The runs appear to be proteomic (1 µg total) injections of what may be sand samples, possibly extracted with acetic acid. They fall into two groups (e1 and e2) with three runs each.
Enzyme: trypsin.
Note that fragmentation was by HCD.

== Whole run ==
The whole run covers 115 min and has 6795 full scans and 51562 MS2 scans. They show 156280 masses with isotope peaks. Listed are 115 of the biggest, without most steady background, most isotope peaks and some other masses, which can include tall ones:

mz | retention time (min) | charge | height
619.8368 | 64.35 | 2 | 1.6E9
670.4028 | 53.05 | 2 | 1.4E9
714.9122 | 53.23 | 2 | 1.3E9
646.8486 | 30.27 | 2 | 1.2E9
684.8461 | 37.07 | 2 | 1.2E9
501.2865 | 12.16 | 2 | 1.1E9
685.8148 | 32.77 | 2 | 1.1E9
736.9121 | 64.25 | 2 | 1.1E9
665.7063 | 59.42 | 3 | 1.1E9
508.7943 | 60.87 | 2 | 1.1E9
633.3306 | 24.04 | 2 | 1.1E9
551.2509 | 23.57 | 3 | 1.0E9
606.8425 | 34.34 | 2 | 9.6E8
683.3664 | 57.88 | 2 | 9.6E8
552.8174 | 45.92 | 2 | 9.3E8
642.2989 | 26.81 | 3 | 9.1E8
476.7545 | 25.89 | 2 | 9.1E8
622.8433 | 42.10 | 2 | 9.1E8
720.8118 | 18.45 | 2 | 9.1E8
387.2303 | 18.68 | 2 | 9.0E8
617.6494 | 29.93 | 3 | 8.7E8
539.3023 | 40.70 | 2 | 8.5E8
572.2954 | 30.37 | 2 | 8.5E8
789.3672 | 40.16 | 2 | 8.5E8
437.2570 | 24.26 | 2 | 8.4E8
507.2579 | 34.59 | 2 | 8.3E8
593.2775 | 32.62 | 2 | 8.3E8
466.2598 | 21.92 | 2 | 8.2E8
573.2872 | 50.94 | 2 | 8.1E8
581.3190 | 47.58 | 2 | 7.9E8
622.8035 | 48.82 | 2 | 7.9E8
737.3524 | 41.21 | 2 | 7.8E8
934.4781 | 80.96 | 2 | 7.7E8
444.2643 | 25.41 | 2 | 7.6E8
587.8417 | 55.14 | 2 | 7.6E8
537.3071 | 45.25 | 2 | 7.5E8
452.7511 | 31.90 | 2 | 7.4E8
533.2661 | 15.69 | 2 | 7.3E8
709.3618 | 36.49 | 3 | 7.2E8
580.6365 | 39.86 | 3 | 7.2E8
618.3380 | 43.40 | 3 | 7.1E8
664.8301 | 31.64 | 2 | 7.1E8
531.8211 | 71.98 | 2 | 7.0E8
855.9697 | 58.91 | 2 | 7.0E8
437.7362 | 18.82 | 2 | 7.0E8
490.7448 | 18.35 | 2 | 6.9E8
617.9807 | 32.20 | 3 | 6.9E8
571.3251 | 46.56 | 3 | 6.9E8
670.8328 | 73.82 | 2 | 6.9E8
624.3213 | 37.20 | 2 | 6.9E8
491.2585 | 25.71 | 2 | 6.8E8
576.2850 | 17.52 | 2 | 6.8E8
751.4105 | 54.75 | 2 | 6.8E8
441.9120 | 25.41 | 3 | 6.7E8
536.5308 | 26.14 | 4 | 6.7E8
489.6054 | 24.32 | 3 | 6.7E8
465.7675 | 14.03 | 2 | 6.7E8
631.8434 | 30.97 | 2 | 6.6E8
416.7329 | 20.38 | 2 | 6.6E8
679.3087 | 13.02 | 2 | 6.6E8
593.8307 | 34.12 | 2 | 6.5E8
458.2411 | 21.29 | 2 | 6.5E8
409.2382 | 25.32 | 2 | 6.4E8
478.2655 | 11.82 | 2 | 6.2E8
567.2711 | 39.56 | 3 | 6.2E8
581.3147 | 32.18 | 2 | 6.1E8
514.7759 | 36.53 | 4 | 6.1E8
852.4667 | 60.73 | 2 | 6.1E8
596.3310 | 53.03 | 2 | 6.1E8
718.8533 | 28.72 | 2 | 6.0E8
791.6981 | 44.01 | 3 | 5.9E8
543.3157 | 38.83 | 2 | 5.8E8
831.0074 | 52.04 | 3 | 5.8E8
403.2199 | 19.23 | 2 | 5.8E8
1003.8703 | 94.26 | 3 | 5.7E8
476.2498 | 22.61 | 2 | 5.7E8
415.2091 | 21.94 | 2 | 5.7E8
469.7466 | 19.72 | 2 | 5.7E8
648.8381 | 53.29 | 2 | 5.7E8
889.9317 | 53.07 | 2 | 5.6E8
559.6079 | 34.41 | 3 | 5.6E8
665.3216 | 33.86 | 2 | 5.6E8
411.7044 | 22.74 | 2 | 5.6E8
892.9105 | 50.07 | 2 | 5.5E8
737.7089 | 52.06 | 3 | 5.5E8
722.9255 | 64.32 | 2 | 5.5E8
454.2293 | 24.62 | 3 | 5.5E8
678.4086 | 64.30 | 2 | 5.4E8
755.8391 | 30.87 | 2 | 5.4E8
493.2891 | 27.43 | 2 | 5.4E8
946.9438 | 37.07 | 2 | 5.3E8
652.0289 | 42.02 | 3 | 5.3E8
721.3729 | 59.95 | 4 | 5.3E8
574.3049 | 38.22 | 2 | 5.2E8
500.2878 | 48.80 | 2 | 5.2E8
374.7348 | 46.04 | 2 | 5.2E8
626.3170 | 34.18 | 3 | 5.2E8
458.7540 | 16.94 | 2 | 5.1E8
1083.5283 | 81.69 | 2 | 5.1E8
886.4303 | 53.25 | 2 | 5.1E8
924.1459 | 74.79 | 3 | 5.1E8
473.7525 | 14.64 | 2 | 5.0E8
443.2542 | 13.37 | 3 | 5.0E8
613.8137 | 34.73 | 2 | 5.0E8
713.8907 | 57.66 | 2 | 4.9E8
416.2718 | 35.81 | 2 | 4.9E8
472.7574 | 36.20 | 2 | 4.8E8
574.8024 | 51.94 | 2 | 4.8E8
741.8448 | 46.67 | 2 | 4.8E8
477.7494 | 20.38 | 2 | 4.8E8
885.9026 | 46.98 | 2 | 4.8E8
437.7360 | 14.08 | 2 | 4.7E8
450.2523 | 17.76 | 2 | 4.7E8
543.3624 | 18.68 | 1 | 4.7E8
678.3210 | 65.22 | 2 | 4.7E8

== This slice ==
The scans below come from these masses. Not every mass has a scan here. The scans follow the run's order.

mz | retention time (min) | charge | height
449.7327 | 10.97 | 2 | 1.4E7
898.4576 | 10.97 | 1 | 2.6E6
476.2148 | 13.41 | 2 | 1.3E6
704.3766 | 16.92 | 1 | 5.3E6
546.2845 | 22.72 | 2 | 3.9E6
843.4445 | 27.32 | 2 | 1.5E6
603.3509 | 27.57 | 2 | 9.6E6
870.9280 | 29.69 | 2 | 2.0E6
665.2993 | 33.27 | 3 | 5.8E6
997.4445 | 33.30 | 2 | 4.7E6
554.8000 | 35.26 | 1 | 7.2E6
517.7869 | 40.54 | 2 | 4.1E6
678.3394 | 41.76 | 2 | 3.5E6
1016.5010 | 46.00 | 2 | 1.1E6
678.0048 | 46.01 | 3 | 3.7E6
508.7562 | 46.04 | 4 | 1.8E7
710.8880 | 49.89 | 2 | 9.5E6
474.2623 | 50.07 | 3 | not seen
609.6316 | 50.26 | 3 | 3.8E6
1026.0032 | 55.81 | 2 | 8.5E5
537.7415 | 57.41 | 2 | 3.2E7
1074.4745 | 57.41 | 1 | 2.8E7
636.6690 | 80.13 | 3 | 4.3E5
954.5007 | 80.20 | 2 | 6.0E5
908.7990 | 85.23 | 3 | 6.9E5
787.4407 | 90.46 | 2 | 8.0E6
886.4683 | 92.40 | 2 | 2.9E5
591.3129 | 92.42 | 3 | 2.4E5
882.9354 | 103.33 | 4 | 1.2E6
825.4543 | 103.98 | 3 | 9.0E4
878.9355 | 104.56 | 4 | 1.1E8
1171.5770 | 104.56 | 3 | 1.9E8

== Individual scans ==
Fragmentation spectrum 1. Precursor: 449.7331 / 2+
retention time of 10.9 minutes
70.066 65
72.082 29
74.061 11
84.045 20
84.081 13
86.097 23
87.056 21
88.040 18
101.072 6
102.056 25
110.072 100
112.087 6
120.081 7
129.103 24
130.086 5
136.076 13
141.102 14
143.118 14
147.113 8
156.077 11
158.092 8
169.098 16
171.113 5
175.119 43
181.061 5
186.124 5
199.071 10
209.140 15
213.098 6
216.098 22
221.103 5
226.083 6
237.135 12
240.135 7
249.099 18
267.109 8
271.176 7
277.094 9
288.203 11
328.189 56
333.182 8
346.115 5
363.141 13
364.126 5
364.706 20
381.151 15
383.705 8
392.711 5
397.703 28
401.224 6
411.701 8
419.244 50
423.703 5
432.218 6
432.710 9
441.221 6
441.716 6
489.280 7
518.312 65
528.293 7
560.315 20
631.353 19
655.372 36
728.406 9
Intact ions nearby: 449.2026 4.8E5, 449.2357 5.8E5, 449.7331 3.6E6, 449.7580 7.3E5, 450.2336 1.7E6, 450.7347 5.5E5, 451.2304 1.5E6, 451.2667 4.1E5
Leading candidate: NEHVMIR
Match confidence: 0.99
Marked peaks: 72.082 = imm. V | 84.045 = imm. E-H2O | 86.097 = imm. L/I | 87.056 = a1 | 102.056 = imm. E | 110.072 = imm. H | 112.087 = imm. R-NH3 | 158.092 = y1-NH3 | 175.119 = y1 | 209.140 = HV-CO internal | 216.098 = a2 | 226.083 = b2-H2O | 237.135 = HV internal | 249.099 = EH-H2O internal | 267.109 = EH internal | 271.176 = y2-NH3 | 288.203 = y2 | 328.189 = y5 2+ | 363.141 = b3-H2O | 364.126 = b3-NH3 | 381.151 = b3 | 383.705 = y6-H2O 2+ | 392.711 = y6 2+ | 419.244 = y3 | 441.221 = p-NH3 2+ | 518.312 = y4 | 655.372 = y5

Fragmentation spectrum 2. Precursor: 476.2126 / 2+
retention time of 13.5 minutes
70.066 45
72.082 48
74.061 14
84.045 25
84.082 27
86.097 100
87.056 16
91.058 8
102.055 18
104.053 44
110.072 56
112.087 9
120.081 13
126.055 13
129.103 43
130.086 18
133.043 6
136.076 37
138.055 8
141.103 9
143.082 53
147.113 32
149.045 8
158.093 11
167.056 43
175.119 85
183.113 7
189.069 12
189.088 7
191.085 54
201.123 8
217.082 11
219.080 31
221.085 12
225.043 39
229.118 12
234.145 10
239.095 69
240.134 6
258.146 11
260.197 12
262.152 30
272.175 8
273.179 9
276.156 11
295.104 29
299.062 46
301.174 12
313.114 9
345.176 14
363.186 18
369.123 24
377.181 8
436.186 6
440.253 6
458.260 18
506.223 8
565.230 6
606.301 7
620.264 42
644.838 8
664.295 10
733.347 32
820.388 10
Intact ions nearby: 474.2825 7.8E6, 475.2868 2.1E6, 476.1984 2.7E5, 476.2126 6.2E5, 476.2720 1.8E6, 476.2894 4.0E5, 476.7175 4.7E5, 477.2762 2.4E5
Leading candidate: SMINEDSR
Match confidence: 0.90
Marked peaks: 84.045 = imm. E-H2O | 86.097 = imm. L/I | 87.056 = imm. N | 102.055 = imm. E | 104.053 = imm. M | 112.087 = imm. R-NH3 | 158.093 = y1-NH3 | 175.119 = y1 | 191.085 = a2 | 219.080 = b2 | 262.152 = y2 | 377.181 = y3 | 506.223 = y4 | 620.264 = y5 | 733.347 = y6

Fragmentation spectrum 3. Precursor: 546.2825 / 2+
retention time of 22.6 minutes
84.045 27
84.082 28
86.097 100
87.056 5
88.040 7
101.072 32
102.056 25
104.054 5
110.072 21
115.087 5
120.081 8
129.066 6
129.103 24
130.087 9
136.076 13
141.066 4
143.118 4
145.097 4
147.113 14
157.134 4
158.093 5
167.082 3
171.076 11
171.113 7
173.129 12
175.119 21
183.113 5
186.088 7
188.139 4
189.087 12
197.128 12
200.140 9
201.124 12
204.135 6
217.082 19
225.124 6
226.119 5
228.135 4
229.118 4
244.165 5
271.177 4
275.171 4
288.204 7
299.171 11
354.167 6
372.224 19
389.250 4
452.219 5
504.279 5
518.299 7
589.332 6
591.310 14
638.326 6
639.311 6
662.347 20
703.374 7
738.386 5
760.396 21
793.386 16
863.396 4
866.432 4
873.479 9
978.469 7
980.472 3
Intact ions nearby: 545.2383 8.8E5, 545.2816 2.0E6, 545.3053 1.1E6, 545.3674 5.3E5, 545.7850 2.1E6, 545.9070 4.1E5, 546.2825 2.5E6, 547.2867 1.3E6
Leading candidate: LGQMASSELR
Match confidence: 0.99
Marked peaks: 84.045 = imm. E-H2O | 86.097 = imm. L/I | 101.072 = imm. Q | 102.056 = imm. E | 104.054 = imm. M | 143.118 = a2 | 158.093 = y1-NH3 | 171.113 = b2 | 175.119 = y1 | 271.177 = a3 | 288.204 = y2 | 299.171 = b3 | 452.219 = y8-H2O 2+ | 504.279 = y4 | 591.310 = y5 | 662.347 = y6 | 793.386 = y7 | 978.469 = y9

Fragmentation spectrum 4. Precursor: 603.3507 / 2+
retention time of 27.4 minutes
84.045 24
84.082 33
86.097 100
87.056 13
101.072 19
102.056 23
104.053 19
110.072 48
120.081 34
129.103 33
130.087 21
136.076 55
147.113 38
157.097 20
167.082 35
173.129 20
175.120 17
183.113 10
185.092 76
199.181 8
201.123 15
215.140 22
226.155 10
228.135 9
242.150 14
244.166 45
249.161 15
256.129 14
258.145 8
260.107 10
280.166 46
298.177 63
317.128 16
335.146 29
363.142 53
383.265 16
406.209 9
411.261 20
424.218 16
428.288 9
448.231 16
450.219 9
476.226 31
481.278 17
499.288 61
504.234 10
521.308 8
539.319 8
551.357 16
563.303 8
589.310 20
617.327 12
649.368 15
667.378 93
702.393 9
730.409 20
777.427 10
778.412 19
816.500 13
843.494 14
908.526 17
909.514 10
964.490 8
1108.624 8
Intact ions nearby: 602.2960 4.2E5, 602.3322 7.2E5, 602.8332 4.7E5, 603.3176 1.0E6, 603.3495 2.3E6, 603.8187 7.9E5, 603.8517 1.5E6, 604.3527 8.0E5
Leading candidate: PSILQPAPGTPK
Match confidence: 0.99
Marked peaks: 84.045 = imm. Q-NH3 | 84.082 = imm. K-NH3 | 86.097 = imm. L/I | 101.072 = imm. Q | 129.103 = y1-H2O | 130.087 = y1-NH3 | 147.113 = y1 | 157.097 = a2 | 167.082 = b2-H2O | 173.129 = SI-CO internal | 183.113 = SI-H2O internal | 185.092 = b2 | 201.123 = SI internal | 226.155 = y2-H2O | 242.150 = LQ internal | 244.166 = y2 | 256.129 = PGT internal | 280.166 = b3-H2O | 298.177 = b3 | 383.265 = a4 | 411.261 = b4 | 424.218 = PAPGT internal | 481.278 = y5-H2O | 499.288 = y5 | 521.308 = b5-H2O | 539.319 = b5 | 649.368 = y7-H2O | 667.378 = y7 | 777.427 = y8-H2O | 778.412 = y8-NH3 | 908.526 = y9

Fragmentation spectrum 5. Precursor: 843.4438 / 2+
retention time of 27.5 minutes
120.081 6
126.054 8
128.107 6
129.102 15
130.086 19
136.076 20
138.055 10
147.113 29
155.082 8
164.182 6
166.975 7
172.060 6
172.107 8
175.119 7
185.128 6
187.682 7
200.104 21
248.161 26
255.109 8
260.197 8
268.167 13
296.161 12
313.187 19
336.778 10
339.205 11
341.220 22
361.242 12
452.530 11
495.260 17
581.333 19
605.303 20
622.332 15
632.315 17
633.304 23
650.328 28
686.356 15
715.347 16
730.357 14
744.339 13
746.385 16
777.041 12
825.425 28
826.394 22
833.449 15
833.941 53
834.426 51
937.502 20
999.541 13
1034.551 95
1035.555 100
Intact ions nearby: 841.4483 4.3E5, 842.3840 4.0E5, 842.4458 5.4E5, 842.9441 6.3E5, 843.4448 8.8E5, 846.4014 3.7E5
Leading candidate: not identified

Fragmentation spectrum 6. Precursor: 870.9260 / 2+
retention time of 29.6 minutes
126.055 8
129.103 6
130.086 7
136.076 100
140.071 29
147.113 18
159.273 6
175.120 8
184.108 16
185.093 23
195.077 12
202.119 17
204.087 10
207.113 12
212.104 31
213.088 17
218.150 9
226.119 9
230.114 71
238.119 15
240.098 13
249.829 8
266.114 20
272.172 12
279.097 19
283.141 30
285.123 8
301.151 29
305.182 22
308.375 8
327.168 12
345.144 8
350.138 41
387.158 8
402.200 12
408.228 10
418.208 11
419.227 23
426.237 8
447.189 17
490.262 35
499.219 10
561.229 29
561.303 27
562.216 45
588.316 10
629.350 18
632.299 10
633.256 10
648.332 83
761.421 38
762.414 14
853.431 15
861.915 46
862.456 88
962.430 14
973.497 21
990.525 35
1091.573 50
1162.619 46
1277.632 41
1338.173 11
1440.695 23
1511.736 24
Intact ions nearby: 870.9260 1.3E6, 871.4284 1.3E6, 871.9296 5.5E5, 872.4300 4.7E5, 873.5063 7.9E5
Leading candidate: QTAYDATQTISAANSAK
Match confidence: 0.99
Marked peaks: 129.103 = y1-H2O | 130.086 = y1-NH3 | 136.076 = imm. Y | 147.113 = y1 | 202.119 = a2 | 212.104 = b2-H2O | 213.088 = b2-NH3 | 218.150 = y2 | 230.114 = b2 | 279.097 = YD internal | 283.141 = b3-H2O | 301.151 = b3 | 305.182 = y3 | 350.138 = AYD internal | 402.200 = y4-NH3 | 419.227 = y4 | 447.189 = b4-NH3 | 490.262 = y5 | 561.229 = b5-H2O | 561.303 = y6 | 562.216 = b5-NH3 | 633.256 = b6-NH3 | 648.332 = y7 | 761.421 = y8 | 861.915 = p-H2O 2+ | 862.456 = y9 | 962.430 = b9-H2O | 973.497 = y10-NH3 | 990.525 = y10 | 1091.573 = y11 | 1162.619 = y12 | 1277.632 = y13 | 1440.695 = y14 | 1511.736 = y15

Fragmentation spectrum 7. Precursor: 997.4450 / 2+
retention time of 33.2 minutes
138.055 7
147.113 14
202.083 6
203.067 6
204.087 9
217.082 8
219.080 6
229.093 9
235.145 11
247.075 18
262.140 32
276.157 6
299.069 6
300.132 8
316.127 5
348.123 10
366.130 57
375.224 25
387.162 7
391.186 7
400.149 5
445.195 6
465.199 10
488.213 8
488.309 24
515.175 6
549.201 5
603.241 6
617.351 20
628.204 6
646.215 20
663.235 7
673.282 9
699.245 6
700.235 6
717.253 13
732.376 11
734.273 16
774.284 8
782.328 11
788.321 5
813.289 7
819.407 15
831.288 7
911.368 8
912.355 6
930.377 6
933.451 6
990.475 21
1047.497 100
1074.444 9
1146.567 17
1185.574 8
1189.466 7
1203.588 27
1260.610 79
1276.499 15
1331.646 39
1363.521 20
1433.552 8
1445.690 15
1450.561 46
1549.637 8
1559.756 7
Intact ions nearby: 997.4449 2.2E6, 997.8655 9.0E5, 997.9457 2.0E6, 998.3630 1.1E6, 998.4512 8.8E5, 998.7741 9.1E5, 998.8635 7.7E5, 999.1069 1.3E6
Leading candidate: MDTSNNAGGVGGNSDELLDK
Match confidence: 0.99
Marked peaks: 147.113 = y1 | 202.083 = SN internal | 203.067 = SD internal | 217.082 = DT internal | 219.080 = a2 | 229.093 = NN internal | 247.075 = b2 | 262.140 = y2 | 300.132 = NNA internal | 316.127 = SNN internal | 348.123 = b3 | 375.224 = y3 | 387.162 = SNNA internal | 445.195 = SDEL internal | 488.309 = y4 | 549.201 = b5 | 617.351 = y5 | 646.215 = b6-NH3 | 663.235 = b6 | 717.253 = b7-NH3 | 732.376 = y6 | 734.273 = b7 | 819.407 = y7 | 831.288 = b9-NH3 | 933.451 = y8 | 990.475 = y9 | 1047.497 = y10 | 1146.567 = y11 | 1185.574 = y12-H2O | 1203.588 = y12 | 1260.610 = y13 | 1331.646 = y14 | 1445.690 = y15

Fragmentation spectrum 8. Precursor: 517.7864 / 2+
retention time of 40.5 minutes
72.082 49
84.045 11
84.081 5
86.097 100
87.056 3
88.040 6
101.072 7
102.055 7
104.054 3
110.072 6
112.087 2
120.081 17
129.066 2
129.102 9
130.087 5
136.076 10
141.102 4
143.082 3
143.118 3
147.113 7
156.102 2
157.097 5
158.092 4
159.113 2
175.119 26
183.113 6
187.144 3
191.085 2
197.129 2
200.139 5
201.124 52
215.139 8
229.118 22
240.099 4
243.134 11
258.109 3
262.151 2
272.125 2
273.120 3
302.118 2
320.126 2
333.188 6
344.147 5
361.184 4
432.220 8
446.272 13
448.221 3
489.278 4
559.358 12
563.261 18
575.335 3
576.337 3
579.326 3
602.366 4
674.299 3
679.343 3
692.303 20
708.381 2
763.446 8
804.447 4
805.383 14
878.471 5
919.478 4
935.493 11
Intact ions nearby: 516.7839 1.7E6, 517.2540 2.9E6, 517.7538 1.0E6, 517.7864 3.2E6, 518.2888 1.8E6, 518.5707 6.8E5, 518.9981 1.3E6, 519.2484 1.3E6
Leading candidate: VGDGFILASR
Match confidence: 0.99
Marked peaks: 72.082 = imm. V | 86.097 = imm. L/I | 88.040 = imm. D | 112.087 = imm. R-NH3 | 120.081 = imm. F | 129.102 = a2 | 157.097 = b2 | 158.092 = y1-NH3 | 175.119 = y1 | 262.151 = y2 | 272.125 = b3 | 320.126 = DGF internal | 333.188 = y3 | 446.272 = y4 | 559.358 = y5 | 763.446 = y7 | 878.471 = y8 | 935.493 = y9
Probable second peptide in the scan: DIIEMAADR, 2+, precursor 517.25. Ions: 229.118 = b2 | 361.184 = y3 | 432.220 = y4 | 563.261 = y5 | 692.303 = y6 | 805.383 = y7

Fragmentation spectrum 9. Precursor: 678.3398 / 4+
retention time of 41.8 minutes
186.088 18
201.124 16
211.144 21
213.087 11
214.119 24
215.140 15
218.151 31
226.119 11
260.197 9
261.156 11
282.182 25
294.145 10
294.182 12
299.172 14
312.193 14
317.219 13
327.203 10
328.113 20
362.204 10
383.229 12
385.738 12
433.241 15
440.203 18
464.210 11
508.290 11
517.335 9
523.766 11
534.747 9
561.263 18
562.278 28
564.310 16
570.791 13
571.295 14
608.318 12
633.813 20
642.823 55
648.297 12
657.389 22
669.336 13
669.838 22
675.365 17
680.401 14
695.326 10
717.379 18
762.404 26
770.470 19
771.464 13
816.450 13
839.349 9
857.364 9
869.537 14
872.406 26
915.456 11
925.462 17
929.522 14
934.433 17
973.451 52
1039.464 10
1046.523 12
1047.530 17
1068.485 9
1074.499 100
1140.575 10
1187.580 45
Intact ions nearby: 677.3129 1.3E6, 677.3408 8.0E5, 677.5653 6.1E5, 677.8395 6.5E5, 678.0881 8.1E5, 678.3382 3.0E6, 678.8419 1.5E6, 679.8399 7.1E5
Leading candidate: GIHHLVIVNASPDDEGEYSLEATNK selected as M+2
Match confidence: 0.90
Marked peaks: 261.156 = y2 | 362.204 = y3 | 385.738 = b7 2+ | 433.241 = y4 | 562.278 = y5 | 657.389 = b6 | 675.365 = y6 | 762.404 = y7 | 770.470 = b7 | 869.537 = b8 | 925.462 = y8

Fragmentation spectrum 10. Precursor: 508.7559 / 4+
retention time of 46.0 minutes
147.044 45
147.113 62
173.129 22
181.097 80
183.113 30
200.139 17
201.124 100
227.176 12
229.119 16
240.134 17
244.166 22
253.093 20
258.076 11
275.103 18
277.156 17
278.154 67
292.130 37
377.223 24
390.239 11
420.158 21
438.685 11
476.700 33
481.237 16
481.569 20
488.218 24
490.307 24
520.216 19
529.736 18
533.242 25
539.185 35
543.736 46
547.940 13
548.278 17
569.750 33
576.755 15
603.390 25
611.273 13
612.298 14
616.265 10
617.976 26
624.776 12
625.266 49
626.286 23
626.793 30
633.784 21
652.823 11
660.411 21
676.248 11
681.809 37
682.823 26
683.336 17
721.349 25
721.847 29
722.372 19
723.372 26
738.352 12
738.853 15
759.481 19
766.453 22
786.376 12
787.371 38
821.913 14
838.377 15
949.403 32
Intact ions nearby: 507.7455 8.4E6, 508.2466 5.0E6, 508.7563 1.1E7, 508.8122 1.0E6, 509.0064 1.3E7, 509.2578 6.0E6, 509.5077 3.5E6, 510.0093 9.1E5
Leading candidate: YQVSIHDNGDHYLLVMK
Match confidence: 0.99
Marked peaks: 147.113 = y1 | 275.103 = b2-NH3 | 278.154 = y2 | 292.130 = b2 | 377.223 = y3 | 390.239 = YLL internal | 481.237 = y12 3+ | 481.569 = y12 3+ iso1 | 490.307 = y4 | 547.940 = y14 3+ | 548.278 = y14 3+ iso1 | 603.390 = y5 | 624.776 = b11-H2O 2+ | 625.266 = b11-NH3 2+ | 633.784 = b11 2+ | 652.823 = y11 2+ | 721.349 = y12 2+ | 721.847 = y12 2+ iso1 | 766.453 = y6

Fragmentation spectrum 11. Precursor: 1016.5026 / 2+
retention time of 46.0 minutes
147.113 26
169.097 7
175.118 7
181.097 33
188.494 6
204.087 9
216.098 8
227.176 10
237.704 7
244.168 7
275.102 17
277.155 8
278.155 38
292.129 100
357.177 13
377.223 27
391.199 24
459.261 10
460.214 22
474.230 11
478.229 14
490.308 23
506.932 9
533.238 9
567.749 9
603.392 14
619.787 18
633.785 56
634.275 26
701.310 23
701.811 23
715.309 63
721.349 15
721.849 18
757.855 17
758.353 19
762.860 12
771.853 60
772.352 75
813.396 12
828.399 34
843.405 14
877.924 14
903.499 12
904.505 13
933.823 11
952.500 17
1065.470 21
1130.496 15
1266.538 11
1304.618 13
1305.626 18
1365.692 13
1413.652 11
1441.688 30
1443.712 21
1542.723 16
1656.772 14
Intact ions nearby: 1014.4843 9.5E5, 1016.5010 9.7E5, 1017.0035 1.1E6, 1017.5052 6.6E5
Same neutral mass as scan 10, at another charge and at about the same time. Shared peaks include that scan's b2, b11 2+, y1, y2, y3, y4, y5 and y12 2+.
Leading candidate: YQVSIHDNGDHYLLVMK
Match confidence: 0.99
Marked peaks: 147.113 = y1 | 227.176 = LL internal | 275.102 = b2-NH3 | 277.155 = YL internal | 278.155 = y2 | 292.129 = b2 | 377.223 = y3 | 391.199 = b3 | 460.214 = b4-H2O | 478.229 = b4 | 490.308 = y4 | 603.392 = y5 | 633.785 = b11 2+ | 715.309 = b12 2+ | 721.349 = y12 2+ | 721.849 = y12 2+ iso1 | 762.860 = b13-H2O 2+ | 771.853 = b13 2+ | 772.352 = b13 2+ iso1 | 828.399 = b14 2+ | 843.405 = b7 | 877.924 = b15 2+ | 903.499 = y7 | 904.505 = y7 iso1 | 1266.538 = b11 | 1304.618 = y11 | 1305.626 = y11 iso1 | 1441.688 = y12 | 1542.723 = b13

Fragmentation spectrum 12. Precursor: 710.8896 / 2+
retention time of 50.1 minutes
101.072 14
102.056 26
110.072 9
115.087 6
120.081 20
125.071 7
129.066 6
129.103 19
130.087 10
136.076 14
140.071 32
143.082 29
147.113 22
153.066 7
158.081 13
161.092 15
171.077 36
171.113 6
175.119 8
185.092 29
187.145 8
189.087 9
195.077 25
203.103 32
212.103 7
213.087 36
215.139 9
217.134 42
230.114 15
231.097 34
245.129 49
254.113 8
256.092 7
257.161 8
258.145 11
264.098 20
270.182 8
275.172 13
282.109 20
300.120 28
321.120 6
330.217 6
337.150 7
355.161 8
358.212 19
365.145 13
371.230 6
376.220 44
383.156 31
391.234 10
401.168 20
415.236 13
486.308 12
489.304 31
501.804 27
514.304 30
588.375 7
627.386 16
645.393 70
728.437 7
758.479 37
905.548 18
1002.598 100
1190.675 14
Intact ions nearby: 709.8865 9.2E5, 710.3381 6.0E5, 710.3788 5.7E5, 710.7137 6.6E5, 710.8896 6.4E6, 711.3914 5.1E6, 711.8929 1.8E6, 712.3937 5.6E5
Leading candidate: ETSTPFIGVITQK
Match confidence: 0.99
Marked peaks: 101.072 = imm. Q | 102.056 = a1 | 120.081 = imm. F | 129.103 = y1-H2O | 130.087 = y1-NH3 | 147.113 = y1 | 161.092 = TS-CO internal | 171.077 = TS-H2O internal | 171.113 = IG internal | 187.145 = IT-CO internal | 189.087 = TS internal | 203.103 = a2 | 212.103 = TQ-H2O internal | 213.087 = b2-H2O | 215.139 = IT internal | 217.134 = PF-CO internal | 230.114 = TQ internal | 231.097 = b2 | 245.129 = PF internal | 257.161 = y2-H2O | 258.145 = y2-NH3 | 270.182 = IGV internal | 275.172 = y2 | 300.120 = b3-H2O | 358.212 = y3-H2O | 371.230 = y7-NH3 2+ | 376.220 = y3 | 401.168 = b4-H2O | 415.236 = PFIG internal | 489.304 = y4 | 501.804 = y9 2+ | 514.304 = PFIGV internal | 588.375 = y5 | 627.386 = y6-H2O | 645.393 = y6 | 758.479 = y7 | 905.548 = y8 | 1002.598 = y9 | 1190.675 = y11

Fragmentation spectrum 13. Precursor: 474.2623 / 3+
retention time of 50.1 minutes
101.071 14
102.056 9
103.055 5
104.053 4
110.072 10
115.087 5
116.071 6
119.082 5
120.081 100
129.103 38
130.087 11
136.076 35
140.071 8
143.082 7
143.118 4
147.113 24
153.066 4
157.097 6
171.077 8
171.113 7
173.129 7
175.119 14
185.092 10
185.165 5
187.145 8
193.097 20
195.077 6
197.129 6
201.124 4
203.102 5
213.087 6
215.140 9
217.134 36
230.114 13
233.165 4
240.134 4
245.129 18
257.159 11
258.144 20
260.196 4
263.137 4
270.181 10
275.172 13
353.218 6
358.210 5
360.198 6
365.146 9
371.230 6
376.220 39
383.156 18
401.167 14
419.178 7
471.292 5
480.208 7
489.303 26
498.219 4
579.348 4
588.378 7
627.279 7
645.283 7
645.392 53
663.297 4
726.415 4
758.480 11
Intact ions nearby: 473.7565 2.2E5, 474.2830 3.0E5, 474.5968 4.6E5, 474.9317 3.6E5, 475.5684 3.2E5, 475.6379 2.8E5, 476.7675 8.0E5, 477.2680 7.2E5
The same neutral mass as scan 12, in a different charge state and at about the same time. Recurring here: scan 12's y1, y2, y3, y4, y5, y6 and y7.
Leading candidate: ETSTPFIGVITQK
Match confidence: 0.99
Marked peaks: 101.071 = imm. Q | 102.056 = a1 | 120.081 = imm. F | 129.103 = y1-H2O | 130.087 = y1-NH3 | 143.118 = IG-CO internal | 147.113 = y1 | 157.097 = GV internal | 171.113 = IG internal | 187.145 = IT-CO internal | 197.129 = IT-H2O internal | 203.102 = a2 | 213.087 = b2-H2O | 215.140 = IT internal | 217.134 = PF-CO internal | 230.114 = TQ internal | 245.129 = PF internal | 257.159 = y2-H2O | 258.144 = y2-NH3 | 270.181 = IGV internal | 275.172 = y2 | 358.210 = y3-H2O | 371.230 = y7-NH3 2+ | 376.220 = y3 | 401.167 = b4-H2O | 419.178 = b4 | 471.292 = y4-H2O | 489.303 = y4 | 498.219 = b5-H2O | 588.378 = y5 | 645.283 = b6-H2O | 645.392 = y6 | 663.297 = b6 | 758.480 = y7

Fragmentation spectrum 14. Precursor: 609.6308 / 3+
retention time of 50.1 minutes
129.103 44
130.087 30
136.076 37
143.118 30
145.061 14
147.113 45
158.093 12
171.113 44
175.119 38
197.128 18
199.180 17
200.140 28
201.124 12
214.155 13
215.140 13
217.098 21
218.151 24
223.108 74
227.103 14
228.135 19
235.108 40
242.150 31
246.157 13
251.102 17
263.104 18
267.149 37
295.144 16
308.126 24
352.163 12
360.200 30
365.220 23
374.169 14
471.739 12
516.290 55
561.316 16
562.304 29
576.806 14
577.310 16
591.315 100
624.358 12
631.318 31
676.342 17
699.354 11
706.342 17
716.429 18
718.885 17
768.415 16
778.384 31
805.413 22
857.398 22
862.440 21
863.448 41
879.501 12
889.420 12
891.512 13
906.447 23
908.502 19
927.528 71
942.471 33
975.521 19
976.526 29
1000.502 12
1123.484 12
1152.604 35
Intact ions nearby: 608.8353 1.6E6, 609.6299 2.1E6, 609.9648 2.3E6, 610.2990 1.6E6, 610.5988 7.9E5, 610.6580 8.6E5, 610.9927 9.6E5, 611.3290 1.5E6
Leading candidate: LGSGDMNPLHVDPEFAK
Match confidence: 0.99
Marked peaks: 129.103 = y1-H2O | 130.087 = y1-NH3 | 143.118 = a2 | 147.113 = y1 | 171.113 = b2 | 200.140 = y2-H2O | 201.124 = y2-NH3 | 218.151 = y2 | 352.163 = HVD internal | 365.220 = y3 | 374.169 = PEF internal | 471.739 = y8 2+ | 576.806 = y10 2+ | 577.310 = y10 2+ iso1 | 591.315 = y5 | 699.354 = y12 2+ | 706.342 = y6 | 805.413 = y7 | 857.398 = y16 2+ | 942.471 = y8 | 1152.604 = y10
Probable second peptide in the scan: GAIISVDAAPFR, 2+, precursor 608.84. Ions: 175.119 = y1 | 242.150 = b3 | 561.316 = y5 | 676.342 = y6 | 862.440 = y8

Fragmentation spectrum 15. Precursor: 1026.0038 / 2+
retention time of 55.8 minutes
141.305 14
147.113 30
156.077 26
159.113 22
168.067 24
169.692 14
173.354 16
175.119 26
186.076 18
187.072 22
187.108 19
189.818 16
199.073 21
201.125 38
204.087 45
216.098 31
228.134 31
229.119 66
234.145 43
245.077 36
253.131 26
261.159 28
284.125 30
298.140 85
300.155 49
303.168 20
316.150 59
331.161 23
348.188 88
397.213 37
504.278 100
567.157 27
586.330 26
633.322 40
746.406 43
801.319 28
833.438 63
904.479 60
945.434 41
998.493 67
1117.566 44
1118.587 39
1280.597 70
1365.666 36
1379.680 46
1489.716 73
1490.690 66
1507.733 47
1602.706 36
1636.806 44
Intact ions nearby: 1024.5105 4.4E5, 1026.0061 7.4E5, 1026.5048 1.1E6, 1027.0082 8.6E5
Leading candidate: IDSVFDEQNVASLEGVNSK
Match confidence: 0.99
Marked peaks: 147.113 = y1 | 159.113 = SV-CO internal | 187.072 = EG internal | 187.108 = SV internal | 201.125 = a2 | 229.119 = b2 | 234.145 = y2 | 245.077 = DE internal | 298.140 = b3-H2O | 300.155 = LEG internal | 316.150 = b3 | 331.161 = y3-NH3 | 348.188 = y3 | 397.213 = b4-H2O | 504.278 = y5 | 633.322 = y6 | 746.406 = y7 | 833.438 = y8 | 904.479 = y9 | 1489.716 = y14

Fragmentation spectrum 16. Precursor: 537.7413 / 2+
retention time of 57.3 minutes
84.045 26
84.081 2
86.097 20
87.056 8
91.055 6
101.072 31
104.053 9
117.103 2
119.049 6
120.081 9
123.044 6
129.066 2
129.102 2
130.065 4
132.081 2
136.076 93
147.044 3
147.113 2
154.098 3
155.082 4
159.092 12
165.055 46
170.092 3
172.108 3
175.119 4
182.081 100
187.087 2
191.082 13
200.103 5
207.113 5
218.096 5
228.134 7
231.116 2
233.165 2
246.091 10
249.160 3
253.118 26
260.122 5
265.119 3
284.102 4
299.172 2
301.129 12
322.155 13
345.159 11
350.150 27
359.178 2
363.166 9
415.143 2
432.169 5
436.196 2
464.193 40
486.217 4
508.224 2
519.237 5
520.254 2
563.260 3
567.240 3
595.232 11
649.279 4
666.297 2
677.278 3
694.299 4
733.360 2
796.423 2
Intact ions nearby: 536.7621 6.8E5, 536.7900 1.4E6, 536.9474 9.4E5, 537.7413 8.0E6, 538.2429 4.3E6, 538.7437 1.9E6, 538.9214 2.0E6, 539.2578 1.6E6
Leading candidate: YWNMVQAY
Match confidence: 0.98
Marked peaks: 84.045 = imm. Q-NH3 | 87.056 = imm. N | 101.072 = imm. Q | 104.053 = imm. M | 136.076 = imm. Y | 159.092 = imm. W | 172.108 = QA-CO internal | 182.081 = y1 | 200.103 = QA internal | 218.096 = NM-CO internal | 228.134 = VQ internal | 231.116 = MV internal | 246.091 = NM internal | 253.118 = y2 | 299.172 = VQA internal | 301.129 = WN internal | 322.155 = a2 | 345.159 = NMV internal | 350.150 = b2 | 359.178 = MVQ internal | 363.166 = y3-H2O | 432.169 = WNM internal | 436.196 = a3 | 464.193 = b3 | 567.240 = a4 | 595.232 = b4 | 677.278 = b5-NH3 | 694.299 = b5

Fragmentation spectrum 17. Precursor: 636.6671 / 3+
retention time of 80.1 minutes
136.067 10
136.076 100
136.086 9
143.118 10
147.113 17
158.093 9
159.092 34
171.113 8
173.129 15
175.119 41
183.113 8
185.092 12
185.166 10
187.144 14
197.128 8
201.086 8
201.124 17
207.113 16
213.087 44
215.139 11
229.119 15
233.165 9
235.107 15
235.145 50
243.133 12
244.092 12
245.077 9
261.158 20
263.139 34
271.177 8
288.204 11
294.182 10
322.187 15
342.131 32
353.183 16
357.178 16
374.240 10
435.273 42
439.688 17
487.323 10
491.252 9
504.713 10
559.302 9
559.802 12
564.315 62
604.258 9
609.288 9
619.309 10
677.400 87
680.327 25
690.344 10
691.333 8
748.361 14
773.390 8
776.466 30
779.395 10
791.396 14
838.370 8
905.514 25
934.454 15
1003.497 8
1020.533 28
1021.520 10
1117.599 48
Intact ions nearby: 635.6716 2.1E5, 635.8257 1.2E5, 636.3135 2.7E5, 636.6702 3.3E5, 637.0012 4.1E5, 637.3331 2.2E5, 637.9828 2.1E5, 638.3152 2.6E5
Leading candidate: YVIDQATPDEVLEFLR
Match confidence: 0.99
Marked peaks: 136.076 = imm. Y | 158.093 = y1-NH3 | 175.119 = y1 | 185.092 = PD-CO internal | 201.124 = ID-CO internal | 213.087 = PD internal | 215.139 = LE-CO internal | 229.119 = ID internal | 233.165 = FL-CO internal | 235.145 = a2 | 243.133 = LE internal | 244.092 = DQ internal | 245.077 = DE internal | 261.158 = FL internal | 263.139 = b2 | 271.177 = y2-NH3 | 288.204 = y2 | 342.131 = PDE internal | 357.178 = IDQ internal | 435.273 = y3 | 491.252 = b4 | 559.302 = y9 2+ | 559.802 = y9 2+ iso1 | 564.315 = y4 | 619.309 = b5 | 677.400 = y5 | 690.344 = b6 | 773.390 = b7-H2O | 776.466 = y6 | 791.396 = b7 | 905.514 = y7 | 1003.497 = y8-NH3 | 1020.533 = y8 | 1117.599 = y9

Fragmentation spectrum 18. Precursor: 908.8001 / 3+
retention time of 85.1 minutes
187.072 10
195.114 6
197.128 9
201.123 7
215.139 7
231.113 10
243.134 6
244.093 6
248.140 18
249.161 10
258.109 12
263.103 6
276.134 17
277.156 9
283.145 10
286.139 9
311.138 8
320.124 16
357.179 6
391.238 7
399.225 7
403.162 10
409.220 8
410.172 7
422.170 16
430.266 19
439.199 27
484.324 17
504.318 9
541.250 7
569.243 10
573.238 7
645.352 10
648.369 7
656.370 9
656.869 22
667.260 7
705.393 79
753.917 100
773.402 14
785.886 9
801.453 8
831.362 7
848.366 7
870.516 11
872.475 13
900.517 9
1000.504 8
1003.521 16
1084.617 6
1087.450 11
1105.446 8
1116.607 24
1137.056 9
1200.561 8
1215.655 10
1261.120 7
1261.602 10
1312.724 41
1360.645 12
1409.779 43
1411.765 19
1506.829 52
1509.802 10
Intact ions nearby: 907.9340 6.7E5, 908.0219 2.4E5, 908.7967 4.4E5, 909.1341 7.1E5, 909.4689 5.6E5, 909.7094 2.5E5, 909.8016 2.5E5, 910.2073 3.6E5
Leading candidate: QFYFFDAGEIPPPVIMVQHVSFR
Match confidence: 0.99
Marked peaks: 187.072 = DA internal | 195.114 = PP internal | 197.128 = PV internal | 215.139 = EI-CO internal | 243.134 = EI internal | 244.093 = DAG internal | 248.140 = a2 | 258.109 = AGE internal | 263.103 = FD internal | 276.134 = b2 | 283.145 = FY-CO internal | 311.138 = FY internal | 391.238 = PPPV internal | 409.220 = y3 | 410.172 = FFD internal | 422.170 = b3-NH3 | 439.199 = b3 | 504.318 = PPPVI internal | 569.243 = b4-NH3 | 573.238 = YFFD internal | 645.352 = y5 | 656.869 = y11 2+ | 705.393 = y12 2+ | 753.917 = y13 2+ | 773.402 = y6 | 801.453 = y14-H2O 2+ | 848.366 = b6 | 872.475 = y7 | 1003.521 = y8 | 1087.450 = b9-H2O | 1116.607 = y9 | 1215.655 = y10 | 1312.724 = y11 | 1409.779 = y12 | 1506.829 = y13

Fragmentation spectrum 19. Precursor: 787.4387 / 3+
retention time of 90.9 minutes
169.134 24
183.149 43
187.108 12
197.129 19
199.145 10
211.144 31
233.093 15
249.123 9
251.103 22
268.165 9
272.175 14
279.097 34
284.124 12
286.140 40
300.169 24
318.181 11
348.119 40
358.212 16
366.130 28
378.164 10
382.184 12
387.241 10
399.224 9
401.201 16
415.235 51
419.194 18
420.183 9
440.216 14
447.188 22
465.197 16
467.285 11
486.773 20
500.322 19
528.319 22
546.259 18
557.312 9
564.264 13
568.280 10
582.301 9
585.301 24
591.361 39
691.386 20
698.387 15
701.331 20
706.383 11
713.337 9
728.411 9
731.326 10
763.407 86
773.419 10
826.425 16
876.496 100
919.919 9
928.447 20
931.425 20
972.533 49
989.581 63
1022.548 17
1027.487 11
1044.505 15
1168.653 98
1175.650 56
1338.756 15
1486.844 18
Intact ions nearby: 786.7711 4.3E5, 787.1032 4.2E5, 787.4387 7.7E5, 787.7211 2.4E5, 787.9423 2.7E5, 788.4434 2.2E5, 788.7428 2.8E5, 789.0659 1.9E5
Leading candidate: YDSVVVPIFGIPVPFHISMIK selected as M+2
Match confidence: 0.90
Marked peaks: 251.103 = a2 | 268.165 = GIP internal | 279.097 = b2 | 318.181 = IFG internal | 348.119 = b3-H2O | 358.212 = PIF internal | 366.130 = b3 | 382.184 = PFH internal | 401.201 = DSVV internal | 415.235 = PIFG internal | 447.188 = b4-H2O | 465.197 = b4 | 486.773 = y8 2+ | 528.319 = PIFGI internal | 546.259 = b5-H2O | 564.264 = b5 | 582.301 = PFHIS internal | 728.411 = y6 | 972.533 = y8 | 1168.653 = y10 | 1338.756 = y12

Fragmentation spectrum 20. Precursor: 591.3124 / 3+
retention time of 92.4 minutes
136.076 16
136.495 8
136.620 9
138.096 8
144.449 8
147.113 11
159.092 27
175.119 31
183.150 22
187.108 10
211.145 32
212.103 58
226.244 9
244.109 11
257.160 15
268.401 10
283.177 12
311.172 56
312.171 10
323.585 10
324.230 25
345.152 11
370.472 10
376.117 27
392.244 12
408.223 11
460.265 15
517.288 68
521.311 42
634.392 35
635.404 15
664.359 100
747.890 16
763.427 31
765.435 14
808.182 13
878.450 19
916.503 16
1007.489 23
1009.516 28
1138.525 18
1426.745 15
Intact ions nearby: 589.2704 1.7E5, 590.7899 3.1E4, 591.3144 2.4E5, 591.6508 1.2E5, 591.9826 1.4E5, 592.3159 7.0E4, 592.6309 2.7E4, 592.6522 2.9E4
Leading candidate: PNVPIIMEDVFGWVR
Match confidence: 0.99
Marked peaks: 159.092 = imm. W | 175.119 = y1 | 183.150 = PI-CO internal | 211.145 = PI internal | 212.103 = b2 | 244.109 = GW internal | 257.160 = y2-NH3 | 283.177 = a3 | 311.172 = b3 | 324.230 = PII internal | 376.117 = MED internal | 408.223 = b4 | 460.265 = y3 | 517.288 = y4 | 521.311 = b5 | 634.392 = b6 | 664.359 = y5 | 763.427 = y6 | 765.435 = b7 | 878.450 = y7 | 1007.489 = y8 | 1009.516 = b9 | 1138.525 = y9

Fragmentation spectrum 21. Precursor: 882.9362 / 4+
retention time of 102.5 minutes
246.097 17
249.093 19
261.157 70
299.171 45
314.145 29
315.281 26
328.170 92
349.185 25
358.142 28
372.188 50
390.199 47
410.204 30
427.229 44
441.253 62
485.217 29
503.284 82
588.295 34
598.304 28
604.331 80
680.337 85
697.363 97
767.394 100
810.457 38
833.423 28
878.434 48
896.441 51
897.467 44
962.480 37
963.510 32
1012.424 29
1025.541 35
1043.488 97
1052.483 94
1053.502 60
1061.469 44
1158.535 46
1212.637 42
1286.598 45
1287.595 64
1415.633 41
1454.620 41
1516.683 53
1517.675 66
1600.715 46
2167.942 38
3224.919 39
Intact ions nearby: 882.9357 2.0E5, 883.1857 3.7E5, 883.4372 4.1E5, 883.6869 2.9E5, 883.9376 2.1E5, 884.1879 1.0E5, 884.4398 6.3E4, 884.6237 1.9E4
Leading candidate: INAQGNVLSQWTLPM[Oxidation]VLMTEQDFEYTLENK
Match confidence: 0.55
Not ruled out: INAQGNVLSQWTLPMVLM[Oxidation]TEQDFEYTLENK [0.45]
These differ only in where the modification sits.
Marked peaks, assuming the first: 261.157 = y2 | 299.171 = b3 | 314.145 = NAQ internal | 372.188 = y3-H2O | 390.199 = y3 | 410.204 = b4-NH3 | 427.229 = b4 | 503.284 = y4 | 604.331 = y5 | 680.337 = b7-NH3 | 697.363 = b7 | 767.394 = y6 | 810.457 = b8 | 878.434 = p-H2O 4+ | 896.441 = y7 | 1025.541 = b10 | 1052.483 = y17 2+ | 1158.535 = y9 | 1286.598 = y10 | 1287.595 = y10 iso1 | 1415.633 = y11 | 1516.683 = y12 | 1517.675 = y12 iso1

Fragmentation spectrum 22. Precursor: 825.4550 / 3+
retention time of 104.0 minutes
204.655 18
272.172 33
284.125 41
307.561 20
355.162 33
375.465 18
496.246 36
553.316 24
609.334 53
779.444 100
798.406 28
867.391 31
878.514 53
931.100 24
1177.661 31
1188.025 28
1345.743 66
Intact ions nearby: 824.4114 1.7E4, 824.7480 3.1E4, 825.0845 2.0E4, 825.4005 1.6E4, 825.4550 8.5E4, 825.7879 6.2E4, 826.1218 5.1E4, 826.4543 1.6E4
Leading candidate: EC[Carbamidomethyl]LQTALSLLPADALVGLITYGR
Match confidence: 0.90
Marked peaks: 284.125 = PAD internal | 355.162 = PADA internal | 496.246 = y4 | 609.334 = y5 | 779.444 = y7 | 878.514 = y8 | 1177.661 = y11 | 1345.743 = y13

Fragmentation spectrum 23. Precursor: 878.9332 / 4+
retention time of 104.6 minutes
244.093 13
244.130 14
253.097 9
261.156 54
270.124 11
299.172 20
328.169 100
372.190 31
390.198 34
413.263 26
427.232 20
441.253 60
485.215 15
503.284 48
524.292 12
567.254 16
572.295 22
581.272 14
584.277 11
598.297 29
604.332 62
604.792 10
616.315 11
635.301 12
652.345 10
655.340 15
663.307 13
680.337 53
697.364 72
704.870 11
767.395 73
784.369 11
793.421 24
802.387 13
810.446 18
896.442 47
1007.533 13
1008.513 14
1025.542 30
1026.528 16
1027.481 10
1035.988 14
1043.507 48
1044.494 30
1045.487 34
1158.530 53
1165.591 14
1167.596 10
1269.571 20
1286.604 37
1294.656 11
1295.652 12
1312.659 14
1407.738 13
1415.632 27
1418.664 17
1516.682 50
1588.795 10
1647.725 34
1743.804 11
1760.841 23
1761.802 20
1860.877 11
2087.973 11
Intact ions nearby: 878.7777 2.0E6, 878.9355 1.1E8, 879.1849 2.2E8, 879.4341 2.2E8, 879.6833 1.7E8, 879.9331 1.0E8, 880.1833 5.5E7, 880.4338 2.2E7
Leading candidate: INAQGNVLSQWTLPMVLMTEQDFEYTLENK
Match confidence: 0.99
Marked peaks: 244.093 = QD internal | 244.130 = y2-NH3 | 261.156 = y2 | 299.172 = b3 | 328.169 = PMV internal | 372.190 = y3-H2O | 390.198 = y3 | 427.232 = b4 | 441.253 = LPMV internal | 503.284 = y4 | 572.295 = PMVLM internal | 581.272 = b6-NH3 | 598.297 = b6 | 604.332 = y5 | 680.337 = b7-NH3 | 697.364 = b7 | 767.395 = y6 | 793.421 = b8-NH3 | 810.446 = b8 | 896.442 = y7 | 1007.533 = b10-H2O | 1008.513 = b10-NH3 | 1025.542 = b10 | 1043.507 = y8 | 1044.494 = y17 2+ | 1158.530 = y9 | 1269.571 = y10-NH3 | 1286.604 = y10 | 1294.656 = b12-H2O | 1295.652 = b12-NH3 | 1312.659 = b12 | 1407.738 = b13-H2O | 1415.632 = y11 | 1516.682 = y12 | 1647.725 = y13 | 2087.973 = y17

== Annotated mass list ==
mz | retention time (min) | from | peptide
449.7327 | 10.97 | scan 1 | NEHVMIR
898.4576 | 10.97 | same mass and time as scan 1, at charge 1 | NEHVMIR
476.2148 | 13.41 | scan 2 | SMINEDSR
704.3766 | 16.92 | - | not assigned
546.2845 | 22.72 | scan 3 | LGQMASSELR
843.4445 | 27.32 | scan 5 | not assigned
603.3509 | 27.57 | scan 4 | PSILQPAPGTPK
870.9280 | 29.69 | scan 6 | QTAYDATQTISAANSAK
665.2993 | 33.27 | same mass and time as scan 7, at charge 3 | MDTSNNAGGVGGNSDELLDK
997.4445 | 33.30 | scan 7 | MDTSNNAGGVGGNSDELLDK
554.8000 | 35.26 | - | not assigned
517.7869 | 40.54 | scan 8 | VGDGFILASR
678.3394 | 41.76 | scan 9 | GIHHLVIVNASPDDEGEYSLEATNK selected as M+2
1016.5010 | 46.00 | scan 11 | YQVSIHDNGDHYLLVMK
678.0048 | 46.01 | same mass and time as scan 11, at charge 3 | YQVSIHDNGDHYLLVMK
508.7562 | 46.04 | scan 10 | YQVSIHDNGDHYLLVMK
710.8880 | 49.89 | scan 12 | ETSTPFIGVITQK
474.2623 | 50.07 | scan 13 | ETSTPFIGVITQK
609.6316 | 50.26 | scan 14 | LGSGDMNPLHVDPEFAK
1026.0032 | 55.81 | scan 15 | IDSVFDEQNVASLEGVNSK
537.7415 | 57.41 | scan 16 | YWNMVQAY
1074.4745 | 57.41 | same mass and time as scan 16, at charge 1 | YWNMVQAY
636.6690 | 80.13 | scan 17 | YVIDQATPDEVLEFLR
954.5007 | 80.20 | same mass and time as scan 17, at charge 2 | YVIDQATPDEVLEFLR
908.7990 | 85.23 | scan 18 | QFYFFDAGEIPPPVIMVQHVSFR
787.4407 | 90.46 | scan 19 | YDSVVVPIFGIPVPFHISMIK selected as M+2
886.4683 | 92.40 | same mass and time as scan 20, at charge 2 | PNVPIIMEDVFGWVR
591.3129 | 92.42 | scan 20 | PNVPIIMEDVFGWVR
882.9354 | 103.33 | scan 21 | INAQGNVLSQWTLPM[Oxidation]VLMTEQDFEYTLENK (site uncertain)
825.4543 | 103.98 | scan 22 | EC[Carbamidomethyl]LQTALSLLPADALVGLITYGR
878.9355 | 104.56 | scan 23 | INAQGNVLSQWTLPMVLMTEQDFEYTLENK
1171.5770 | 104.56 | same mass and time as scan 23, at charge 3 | INAQGNVLSQWTLPMVLMTEQDFEYTLENK